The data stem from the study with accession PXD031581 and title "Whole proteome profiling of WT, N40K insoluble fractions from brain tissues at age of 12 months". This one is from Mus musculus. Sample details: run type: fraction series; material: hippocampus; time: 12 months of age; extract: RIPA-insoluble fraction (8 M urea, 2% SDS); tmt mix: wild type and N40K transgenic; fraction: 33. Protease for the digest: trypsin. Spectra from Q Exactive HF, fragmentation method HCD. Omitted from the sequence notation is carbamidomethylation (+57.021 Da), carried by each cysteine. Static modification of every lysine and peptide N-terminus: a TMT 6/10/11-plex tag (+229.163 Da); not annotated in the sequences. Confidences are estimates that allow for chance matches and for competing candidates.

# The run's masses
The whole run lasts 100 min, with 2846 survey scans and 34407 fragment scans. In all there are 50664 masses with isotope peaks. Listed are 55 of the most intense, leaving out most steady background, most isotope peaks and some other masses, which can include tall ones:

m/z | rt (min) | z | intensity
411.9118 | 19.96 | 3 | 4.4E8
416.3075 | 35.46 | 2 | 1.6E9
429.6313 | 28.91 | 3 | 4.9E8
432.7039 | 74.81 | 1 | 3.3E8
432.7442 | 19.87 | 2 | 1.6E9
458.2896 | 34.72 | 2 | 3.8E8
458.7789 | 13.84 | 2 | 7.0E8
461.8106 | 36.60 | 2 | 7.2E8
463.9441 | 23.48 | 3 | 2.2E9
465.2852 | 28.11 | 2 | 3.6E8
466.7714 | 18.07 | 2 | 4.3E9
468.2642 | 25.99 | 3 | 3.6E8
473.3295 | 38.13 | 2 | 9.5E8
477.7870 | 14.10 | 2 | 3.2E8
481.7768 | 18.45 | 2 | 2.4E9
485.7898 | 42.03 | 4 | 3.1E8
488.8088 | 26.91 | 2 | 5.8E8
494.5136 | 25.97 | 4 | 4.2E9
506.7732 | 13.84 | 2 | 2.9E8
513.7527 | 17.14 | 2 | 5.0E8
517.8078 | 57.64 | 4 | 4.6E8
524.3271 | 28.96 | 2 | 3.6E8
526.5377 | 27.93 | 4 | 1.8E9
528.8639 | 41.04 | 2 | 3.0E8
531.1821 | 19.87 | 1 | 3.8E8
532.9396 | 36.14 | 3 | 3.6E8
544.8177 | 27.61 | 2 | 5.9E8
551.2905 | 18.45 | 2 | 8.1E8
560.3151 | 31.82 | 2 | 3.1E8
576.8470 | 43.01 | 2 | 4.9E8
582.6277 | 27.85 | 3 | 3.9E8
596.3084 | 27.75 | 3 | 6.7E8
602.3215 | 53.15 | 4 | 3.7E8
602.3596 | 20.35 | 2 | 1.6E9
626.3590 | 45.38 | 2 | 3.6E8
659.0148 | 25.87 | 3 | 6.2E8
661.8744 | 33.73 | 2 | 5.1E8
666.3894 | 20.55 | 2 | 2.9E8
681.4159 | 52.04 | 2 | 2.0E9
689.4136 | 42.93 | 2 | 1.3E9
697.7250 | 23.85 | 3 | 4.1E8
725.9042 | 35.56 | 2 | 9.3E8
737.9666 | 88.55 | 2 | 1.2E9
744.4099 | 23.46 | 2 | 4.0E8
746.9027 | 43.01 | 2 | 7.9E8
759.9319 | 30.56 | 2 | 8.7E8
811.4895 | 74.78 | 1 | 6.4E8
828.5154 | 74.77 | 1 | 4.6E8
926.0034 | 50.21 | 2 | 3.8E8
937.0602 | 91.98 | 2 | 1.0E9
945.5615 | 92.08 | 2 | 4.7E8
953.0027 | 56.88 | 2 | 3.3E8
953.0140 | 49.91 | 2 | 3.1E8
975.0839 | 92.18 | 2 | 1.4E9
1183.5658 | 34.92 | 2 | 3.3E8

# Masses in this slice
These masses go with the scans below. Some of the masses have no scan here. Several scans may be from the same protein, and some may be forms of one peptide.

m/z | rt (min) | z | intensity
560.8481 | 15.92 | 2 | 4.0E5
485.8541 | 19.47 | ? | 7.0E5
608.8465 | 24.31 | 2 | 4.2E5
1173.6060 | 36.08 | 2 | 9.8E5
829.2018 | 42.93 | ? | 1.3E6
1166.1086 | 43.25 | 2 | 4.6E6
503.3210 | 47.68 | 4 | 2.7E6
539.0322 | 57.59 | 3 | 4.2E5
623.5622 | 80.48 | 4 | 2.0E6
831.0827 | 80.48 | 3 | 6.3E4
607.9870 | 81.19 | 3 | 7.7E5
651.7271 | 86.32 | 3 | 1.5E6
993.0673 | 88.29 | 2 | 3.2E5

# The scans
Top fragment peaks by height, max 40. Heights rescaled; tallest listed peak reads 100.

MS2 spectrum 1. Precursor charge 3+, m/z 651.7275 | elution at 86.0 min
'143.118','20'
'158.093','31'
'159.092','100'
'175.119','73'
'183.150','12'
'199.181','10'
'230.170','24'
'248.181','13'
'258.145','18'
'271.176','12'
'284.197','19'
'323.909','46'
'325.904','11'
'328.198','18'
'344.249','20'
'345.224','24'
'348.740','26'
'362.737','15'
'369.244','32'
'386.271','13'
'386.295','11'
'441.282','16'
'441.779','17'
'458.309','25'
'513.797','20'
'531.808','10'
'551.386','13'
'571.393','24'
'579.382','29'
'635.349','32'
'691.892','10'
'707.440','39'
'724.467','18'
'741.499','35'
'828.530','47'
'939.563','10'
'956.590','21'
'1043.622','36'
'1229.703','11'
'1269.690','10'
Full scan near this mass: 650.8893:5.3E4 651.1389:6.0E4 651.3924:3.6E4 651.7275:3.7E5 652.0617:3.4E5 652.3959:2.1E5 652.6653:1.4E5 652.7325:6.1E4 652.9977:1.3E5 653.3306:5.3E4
Annotation: 175.12: y1 +R | 345.22: y3 +GL | 458.31: y4 +L | 571.39: y5 +L | 741.50: y7 +GL | 828.53: y8 +S | 956.59: y9 +Q | 1043.62: y10 +S | 1229.70: y11 +W | 386.27: b1 +R | 724.47: b4 +PLQ | 362.74: b4++ | 1269.69: b9 | 635.35: b9++ | 691.89: b10++ +L | 158.09: y1-NH3 | 271.18: y2-NH3 | 328.20: y3-NH3 | 441.28: y4-NH3 | 939.56: y9-NH3 | 513.80: y10-NH3++ | 579.38: b3-NH3 | 707.44: b4-NH3 | 258.15: internal-SGL | 284.20: internal-GLL | 159.09: imm(W) | 230.17: cleaved tag
Sequence: RPLQWSQSGLLLGLR [0.99]
Protein: Laminin subunit gamma-3 (Lamc3, Q9R0B6)

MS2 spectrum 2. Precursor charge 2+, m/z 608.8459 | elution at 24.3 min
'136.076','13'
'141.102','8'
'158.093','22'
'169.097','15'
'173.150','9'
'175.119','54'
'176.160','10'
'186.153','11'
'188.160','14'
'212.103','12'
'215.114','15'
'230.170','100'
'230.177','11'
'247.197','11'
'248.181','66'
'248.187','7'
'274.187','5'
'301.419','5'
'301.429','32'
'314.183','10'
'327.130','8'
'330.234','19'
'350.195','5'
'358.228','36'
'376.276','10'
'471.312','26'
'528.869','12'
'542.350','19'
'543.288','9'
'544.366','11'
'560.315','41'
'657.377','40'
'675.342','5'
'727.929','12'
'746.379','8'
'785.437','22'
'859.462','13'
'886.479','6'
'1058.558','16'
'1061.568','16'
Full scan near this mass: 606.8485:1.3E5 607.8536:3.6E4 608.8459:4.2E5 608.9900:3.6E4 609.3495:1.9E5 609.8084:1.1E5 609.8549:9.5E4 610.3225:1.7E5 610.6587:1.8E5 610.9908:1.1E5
Annotation: 175.12: y1 +R | 560.32: y5 | 675.34: y6 +N[Deamidated] | 746.38: y7 +A | 859.46: y8 +L | 358.23: b1 +Q | 471.31: b2 +L | 542.35: b3 +A | 657.38: b4 +N[Deamidated] | 785.44: b5 +Q | 886.48: b6 +T | 158.09: y1-NH3 | 215.11: y2-NH3 | 314.18: y3-NH3 | 543.29: y5-NH3 | 330.23: a1 | 230.17: cleaved tag
Sequence: QLAN[Deamidated]QTVGR [0.99]
Protein: Rho GTPase-activating protein 44 (Arhgap44, Q5SSM3) (or a close relative)

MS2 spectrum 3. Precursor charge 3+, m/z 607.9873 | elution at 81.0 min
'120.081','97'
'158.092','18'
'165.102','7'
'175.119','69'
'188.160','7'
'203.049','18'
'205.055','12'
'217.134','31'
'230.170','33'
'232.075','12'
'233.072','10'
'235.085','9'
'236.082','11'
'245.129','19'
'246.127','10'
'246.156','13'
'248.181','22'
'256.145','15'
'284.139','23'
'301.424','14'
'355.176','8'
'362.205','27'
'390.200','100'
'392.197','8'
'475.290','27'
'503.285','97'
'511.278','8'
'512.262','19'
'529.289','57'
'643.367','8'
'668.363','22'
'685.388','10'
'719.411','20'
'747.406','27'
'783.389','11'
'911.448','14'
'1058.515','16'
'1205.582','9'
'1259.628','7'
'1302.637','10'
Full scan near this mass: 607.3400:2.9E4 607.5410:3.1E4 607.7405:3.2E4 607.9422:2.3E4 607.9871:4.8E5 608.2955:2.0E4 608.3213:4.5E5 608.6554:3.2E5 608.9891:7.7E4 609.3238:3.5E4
Annotation: 175.12: y1 +R | 246.16: y2 +A | 529.29: y4 +PW | 685.39: y5 +R | 390.20: b1 +C | 503.29: b2 +L | 747.41: b4 +PF | 158.09: y1-NH3 | 511.28: y4-H2O | 512.26: y4-NH3 | 668.36: y5-NH3 | 783.39: y6-NH3 | 392.20: y6-NH3++ | 911.45: y7-NH3 | 1058.52: y8-NH3 | 1205.58: y9-NH3 | 1302.64: y10-NH3 | 362.21: a1 | 475.29: a2 | 719.41: a4 | 217.13: internal-PF-CO | 245.13: internal-PF | 256.15: internal-PW-CO | 284.14: internal-PW | 355.18: internal-PWA | 120.08: imm(F) | 230.17: cleaved tag
Sequence: CLPFFQDRPWAR [0.99]
Protein: Laminin subunit gamma-3 (Lamc3, Q9R0B6)

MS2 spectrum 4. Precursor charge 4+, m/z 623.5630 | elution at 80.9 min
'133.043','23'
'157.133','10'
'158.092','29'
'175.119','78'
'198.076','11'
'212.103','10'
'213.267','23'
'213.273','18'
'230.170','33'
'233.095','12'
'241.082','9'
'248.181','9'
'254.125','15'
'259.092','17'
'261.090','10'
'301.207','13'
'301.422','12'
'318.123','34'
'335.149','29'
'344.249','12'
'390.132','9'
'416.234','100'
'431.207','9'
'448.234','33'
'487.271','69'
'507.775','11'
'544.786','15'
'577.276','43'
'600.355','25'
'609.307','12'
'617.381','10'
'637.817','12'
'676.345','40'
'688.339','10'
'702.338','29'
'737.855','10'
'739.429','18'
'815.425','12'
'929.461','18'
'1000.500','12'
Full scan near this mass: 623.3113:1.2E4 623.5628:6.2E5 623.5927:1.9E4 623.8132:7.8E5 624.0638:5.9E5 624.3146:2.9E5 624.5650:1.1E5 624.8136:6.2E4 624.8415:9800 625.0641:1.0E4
Annotation: 175.12: y1 +R | 335.15: y2 +C | 448.23: y3 +I | 577.28: y4 +E | 676.35: y5 +V | 544.79: y9++ | 609.31: y10++ +E | 301.21: b1 +A | 416.23: b2 +D | 487.27: b3 +A | 600.36: b4 +L | 507.78: b7++ +REE | 637.82: b9++ +ME | 702.34: b10++ +E | 737.86: b11++ +A | 158.09: y1-NH3 | 318.12: y2-NH3 | 431.21: y3-NH3 | 815.43: y6-NH3 | 929.46: y7-NH3 | 1000.50: y8-NH3 | 739.43: b5-NH3 | 233.10: internal-EM-CO | 241.08: internal-EE-H2O | 259.09: internal-EE | 261.09: internal-EM | 390.13: internal-EEM | 133.04: imm(C(cam)) | 230.17: cleaved tag
Sequence: ADALREEMEEAANRVEICR [0.99]
Protein: Rho GTPase-activating protein 44 (Arhgap44, Q5SSM3)

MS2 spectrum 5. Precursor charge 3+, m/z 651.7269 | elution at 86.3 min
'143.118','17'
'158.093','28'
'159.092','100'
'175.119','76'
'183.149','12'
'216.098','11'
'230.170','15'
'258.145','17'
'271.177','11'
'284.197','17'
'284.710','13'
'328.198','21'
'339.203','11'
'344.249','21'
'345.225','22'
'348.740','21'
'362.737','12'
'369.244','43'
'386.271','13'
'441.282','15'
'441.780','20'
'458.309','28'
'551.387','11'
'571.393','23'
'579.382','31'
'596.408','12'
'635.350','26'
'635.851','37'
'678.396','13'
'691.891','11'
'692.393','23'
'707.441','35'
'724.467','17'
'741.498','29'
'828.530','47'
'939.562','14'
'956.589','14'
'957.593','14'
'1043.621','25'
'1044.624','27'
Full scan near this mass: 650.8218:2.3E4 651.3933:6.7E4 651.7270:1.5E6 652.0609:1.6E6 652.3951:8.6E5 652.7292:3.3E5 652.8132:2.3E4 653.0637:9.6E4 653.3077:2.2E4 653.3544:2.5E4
Same precursor as scan 1 and at about the same time. Shared peaks include scan 1's y1, y3, y4, y5, y7, y8, y9 and y10.
Annotation: 175.12: y1 +R | 345.23: y3 +GL | 458.31: y4 +L | 571.39: y5 +L | 741.50: y7 +GL | 828.53: y8 +S | 956.59: y9 +Q | 1043.62: y10 +S | 386.27: b1 +R | 596.41: b3 +PL | 724.47: b4 +Q | 362.74: b4++ | 635.35: b9++ | 691.89: b10++ +L | 158.09: y1-NH3 | 271.18: y2-NH3 | 328.20: y3-NH3 | 441.28: y4-NH3 | 939.56: y9-NH3 | 579.38: b3-NH3 | 707.44: b4-NH3 | 216.10: internal-SQ | 258.15: internal-SGL | 284.20: internal-GLL | 339.20: internal-PLQ | 159.09: imm(W) | 230.17: cleaved tag | 635.85: b9++ isotope | 957.59: y9 isotope | 1044.62: y10 isotope
Sequence: RPLQWSQSGLLLGLR [0.99]
Protein: Laminin subunit gamma-3 (Lamc3, Q9R0B6)

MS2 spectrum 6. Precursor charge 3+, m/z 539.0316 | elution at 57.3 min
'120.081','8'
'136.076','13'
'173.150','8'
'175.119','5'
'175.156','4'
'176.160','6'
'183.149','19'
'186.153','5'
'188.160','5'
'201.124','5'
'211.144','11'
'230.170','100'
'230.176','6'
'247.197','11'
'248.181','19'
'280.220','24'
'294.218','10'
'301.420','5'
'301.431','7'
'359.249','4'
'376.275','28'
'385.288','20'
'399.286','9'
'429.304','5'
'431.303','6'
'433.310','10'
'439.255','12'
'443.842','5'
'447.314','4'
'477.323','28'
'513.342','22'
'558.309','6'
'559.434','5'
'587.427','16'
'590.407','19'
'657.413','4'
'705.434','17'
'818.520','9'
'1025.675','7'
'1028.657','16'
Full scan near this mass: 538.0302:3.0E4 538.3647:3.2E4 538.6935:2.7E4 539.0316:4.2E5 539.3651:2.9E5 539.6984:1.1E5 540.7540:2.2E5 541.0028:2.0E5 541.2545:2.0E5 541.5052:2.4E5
Annotation: 376.28: y1 +K | 477.32: y2 +T | 590.41: y3 +I | 705.43: y4 +D | 818.52: y5 +I | 1028.66: y7 +PI | 587.43: b1 +K | 294.22: b1++ | 399.29: b3++ +PI | 1025.68: b5 +ID | 513.34: b5++ | 359.25: y1-NH3 | 447.31: b4-NH3++ | 559.43: a1 | 439.26: internal-PIID | 230.17: cleaved tag
Sequence: KPIIDITK [0.99]
Protein: Leucine zipper transcription factor-like protein 1 (Lztfl1, Q9JHQ5)

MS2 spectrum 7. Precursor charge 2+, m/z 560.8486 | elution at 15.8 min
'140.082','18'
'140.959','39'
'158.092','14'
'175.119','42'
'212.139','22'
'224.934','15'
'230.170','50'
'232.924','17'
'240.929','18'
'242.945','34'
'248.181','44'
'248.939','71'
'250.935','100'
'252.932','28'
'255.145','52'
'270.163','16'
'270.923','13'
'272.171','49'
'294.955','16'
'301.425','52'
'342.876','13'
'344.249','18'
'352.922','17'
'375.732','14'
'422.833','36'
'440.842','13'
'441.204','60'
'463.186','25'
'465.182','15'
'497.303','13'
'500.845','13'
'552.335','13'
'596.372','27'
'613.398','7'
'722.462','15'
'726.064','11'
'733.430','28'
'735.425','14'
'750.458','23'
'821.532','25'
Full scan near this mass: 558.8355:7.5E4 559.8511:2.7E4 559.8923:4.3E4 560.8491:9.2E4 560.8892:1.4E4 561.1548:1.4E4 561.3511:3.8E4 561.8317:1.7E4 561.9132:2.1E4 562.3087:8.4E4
Annotation: 175.12: y1 +R | 272.17: y2 +P | 735.43: y6 | 613.40: b3 +RVQ | 750.46: b4 +H | 375.73: b4++ | 158.09: y1-NH3 | 255.15: y2-NH3 | 596.37: b3-NH3 | 733.43: b4-NH3 | 722.46: a4 | 552.34: precursor-NH3++ | 230.17: cleaved tag
Sequence: RVQHVPR [0.98]
Protein: PHD and RING finger domain-containing protein 1 (Phrf1, A6H619)

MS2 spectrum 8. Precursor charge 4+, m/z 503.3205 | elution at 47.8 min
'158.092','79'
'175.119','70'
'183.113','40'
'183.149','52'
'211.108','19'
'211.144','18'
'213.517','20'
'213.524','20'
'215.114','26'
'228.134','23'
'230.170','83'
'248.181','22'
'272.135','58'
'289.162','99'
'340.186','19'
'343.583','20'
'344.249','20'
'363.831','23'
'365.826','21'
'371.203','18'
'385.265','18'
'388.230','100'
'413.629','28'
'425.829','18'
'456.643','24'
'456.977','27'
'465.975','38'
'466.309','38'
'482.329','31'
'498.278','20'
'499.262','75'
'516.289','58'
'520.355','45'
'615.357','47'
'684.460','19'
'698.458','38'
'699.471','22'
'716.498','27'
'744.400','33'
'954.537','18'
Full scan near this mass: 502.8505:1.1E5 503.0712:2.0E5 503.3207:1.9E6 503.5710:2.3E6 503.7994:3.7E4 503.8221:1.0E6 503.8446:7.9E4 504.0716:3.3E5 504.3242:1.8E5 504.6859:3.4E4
Annotation: 175.12: y1 +R | 289.16: y3 +GG | 388.23: y4 +V | 516.29: y5 +Q | 615.36: y6 +V | 744.40: y7 +E | 954.54: y9 +PI | 699.47: b4 | 385.27: b6+++ +KP | 698.46: b8++ +IE | 465.98: b8+++ | 158.09: y1-NH3 | 215.11: y2-NH3 | 272.14: y3-NH3 | 371.20: y4-NH3 | 499.26: y5-NH3 | 482.33: b2-NH3 | 520.36: b5-NH3++ | 183.15: internal-PI-CO | 211.14: internal-PI | 228.13: internal-VQ | 340.19: internal-PIE | 230.17: cleaved tag | 466.31: b8+++ isotope
Sequence: RILSKPIEVQVGGR [0.99]
Protein: Probable ATP-dependent RNA helicase DDX46 (Ddx46, Q569Z5)

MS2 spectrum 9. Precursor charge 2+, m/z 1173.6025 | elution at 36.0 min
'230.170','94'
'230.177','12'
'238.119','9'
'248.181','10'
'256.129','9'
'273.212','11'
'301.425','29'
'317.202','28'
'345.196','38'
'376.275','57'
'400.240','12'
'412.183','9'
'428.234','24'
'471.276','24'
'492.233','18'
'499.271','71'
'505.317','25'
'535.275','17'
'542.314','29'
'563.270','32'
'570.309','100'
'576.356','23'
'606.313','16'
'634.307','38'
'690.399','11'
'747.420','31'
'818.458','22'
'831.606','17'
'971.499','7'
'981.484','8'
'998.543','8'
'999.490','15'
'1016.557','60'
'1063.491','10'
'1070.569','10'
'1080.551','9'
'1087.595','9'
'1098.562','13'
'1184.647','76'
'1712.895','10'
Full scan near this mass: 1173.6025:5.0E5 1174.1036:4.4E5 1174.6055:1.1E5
Annotation: 376.28: y1 +K | 505.32: y2 +E | 576.36: y3 +A | 690.40: y4 +N | 747.42: y5 +G | 818.46: y6 +A | 1016.56: y8 +PT | 1087.60: y9 +A | 1184.65: y10 +P | 1712.90: y16 | 345.20: b1 +D | 492.23: b2 +M[Oxidation] | 563.27: b3 +A | 634.31: b4 +A | 1063.49: b9 | 998.54: y8-H2O | 1070.57: y9-NH3 | 428.23: b2-CH4SO | 499.27: b3-CH4SO | 570.31: b4-CH4SO | 999.49: b9-CH4SO | 1098.56: b10-CH4SO | 317.20: a1 | 535.28: a3 | 606.31: a4 | 238.12: internal-PGT-H2O | 256.13: internal-PGT | 230.17: cleaved tag
Sequence: DM[Oxidation]AAPGTSSVPAPTAGNAEK [0.99]
Protein: Probable ATP-dependent RNA helicase DDX46 (Ddx46, Q569Z5)

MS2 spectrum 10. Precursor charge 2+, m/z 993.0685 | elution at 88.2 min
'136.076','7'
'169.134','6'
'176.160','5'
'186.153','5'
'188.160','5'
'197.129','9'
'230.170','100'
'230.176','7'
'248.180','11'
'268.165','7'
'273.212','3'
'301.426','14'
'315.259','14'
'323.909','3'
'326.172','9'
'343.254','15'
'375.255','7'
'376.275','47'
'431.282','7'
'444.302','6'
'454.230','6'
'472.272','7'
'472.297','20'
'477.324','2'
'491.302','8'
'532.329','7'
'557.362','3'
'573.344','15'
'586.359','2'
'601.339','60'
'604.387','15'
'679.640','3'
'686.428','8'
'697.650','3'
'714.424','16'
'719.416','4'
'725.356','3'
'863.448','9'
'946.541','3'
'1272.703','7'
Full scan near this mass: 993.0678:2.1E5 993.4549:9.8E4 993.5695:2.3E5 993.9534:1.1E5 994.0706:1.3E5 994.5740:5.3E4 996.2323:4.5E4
Annotation: 376.28: y1 +K | 491.30: y2 +D | 604.39: y3 +I | 719.42: y4 +D | 946.54: y6 +QV | 343.25: b1 +I | 472.30: b2 +E | 601.34: b3 +E | 714.42: b4 +I | 315.26: a1 | 444.30: a2 | 573.34: a3 | 686.43: a4 | 326.17: internal-PLD | 454.23: internal-PLDQ | 230.17: cleaved tag
Sequence: IEEIPLDQVDIDK [0.99]
Protein: Ubiquitin carboxyl-terminal hydrolase 7 (Usp7, Q6A4J8)

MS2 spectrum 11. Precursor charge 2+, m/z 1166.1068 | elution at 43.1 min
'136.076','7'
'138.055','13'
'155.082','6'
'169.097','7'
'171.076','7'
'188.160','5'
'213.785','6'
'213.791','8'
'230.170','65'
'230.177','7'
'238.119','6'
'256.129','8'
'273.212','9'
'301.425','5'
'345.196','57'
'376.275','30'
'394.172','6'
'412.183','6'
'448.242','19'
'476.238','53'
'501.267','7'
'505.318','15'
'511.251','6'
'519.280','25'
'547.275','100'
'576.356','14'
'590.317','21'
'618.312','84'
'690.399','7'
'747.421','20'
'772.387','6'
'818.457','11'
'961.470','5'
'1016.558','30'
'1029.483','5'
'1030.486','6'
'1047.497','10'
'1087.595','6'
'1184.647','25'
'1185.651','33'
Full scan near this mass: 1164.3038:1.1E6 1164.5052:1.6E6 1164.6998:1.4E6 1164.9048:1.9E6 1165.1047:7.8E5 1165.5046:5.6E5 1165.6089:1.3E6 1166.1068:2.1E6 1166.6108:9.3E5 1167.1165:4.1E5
Annotation: 376.28: y1 +K | 505.32: y2 +E | 576.36: y3 +A | 690.40: y4 +N | 747.42: y5 +G | 818.46: y6 +A | 1016.56: y8 +PT | 1087.60: y9 +A | 1184.65: y10 +P | 345.20: b1 +D | 476.24: b2 +M | 547.28: b3 +A | 618.31: b4 +A | 772.39: b6 +PG | 1047.50: b9 +TSS | 1029.48: b9-H2O | 448.24: a2 | 519.28: a3 | 590.32: a4 | 155.08: internal-PG | 169.10: internal-AP | 238.12: internal-PGT-H2O | 256.13: internal-PGT | 230.17: cleaved tag | 1030.49: b9-H2O isotope | 1185.65: y10 isotope
Sequence: DMAAPGTSSVPAPTAGNAEK selected as M+1 [0.99]
Protein: Probable ATP-dependent RNA helicase DDX46 (Ddx46, Q569Z5)

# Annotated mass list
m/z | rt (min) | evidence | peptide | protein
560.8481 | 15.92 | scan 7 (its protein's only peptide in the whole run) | RVQHVPR | Phrf1 (rests on one peptide)
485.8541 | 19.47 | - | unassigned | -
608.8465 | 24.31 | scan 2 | QLAN[Deamidated]QTVGR | Arhgap44 (or a close relative)
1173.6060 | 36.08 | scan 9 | DM[Oxidation]AAPGTSSVPAPTAGNAEK | Ddx46
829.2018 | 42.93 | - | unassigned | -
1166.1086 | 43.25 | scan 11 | DMAAPGTSSVPAPTAGNAEK selected as M+1 | Ddx46
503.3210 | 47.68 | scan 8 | RILSKPIEVQVGGR | Ddx46
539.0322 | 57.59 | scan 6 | KPIIDITK | Lztfl1
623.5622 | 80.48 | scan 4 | ADALREEMEEAANRVEICR | Arhgap44
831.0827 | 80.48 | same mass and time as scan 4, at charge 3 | ADALREEMEEAANRVEICR | Arhgap44
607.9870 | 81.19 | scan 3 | CLPFFQDRPWAR | Lamc3
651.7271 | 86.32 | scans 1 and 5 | RPLQWSQSGLLLGLR | Lamc3
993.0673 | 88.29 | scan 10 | IEEIPLDQVDIDK | Usp7

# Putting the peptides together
- Scans 1, 3 and 5: 2 peptides of Laminin subunit gamma-3 (Lamc3, Q9R0B6). These scans cover residues 313-324 and 530-544 of its 1581 residues.
- Scans 2 and 4: 2 peptides of Rho GTPase-activating protein 44 (Arhgap44, Q5SSM3). These scans cover residues 10-18 and 176-194 of its 814 residues. 1 of the peptides could also come from a close relative.
- Scans 8, 9 and 11: 2 peptides of Probable ATP-dependent RNA helicase DDX46 (Ddx46, Q569Z5). These scans cover residues 573-586 and 829-848 of its 1032 residues.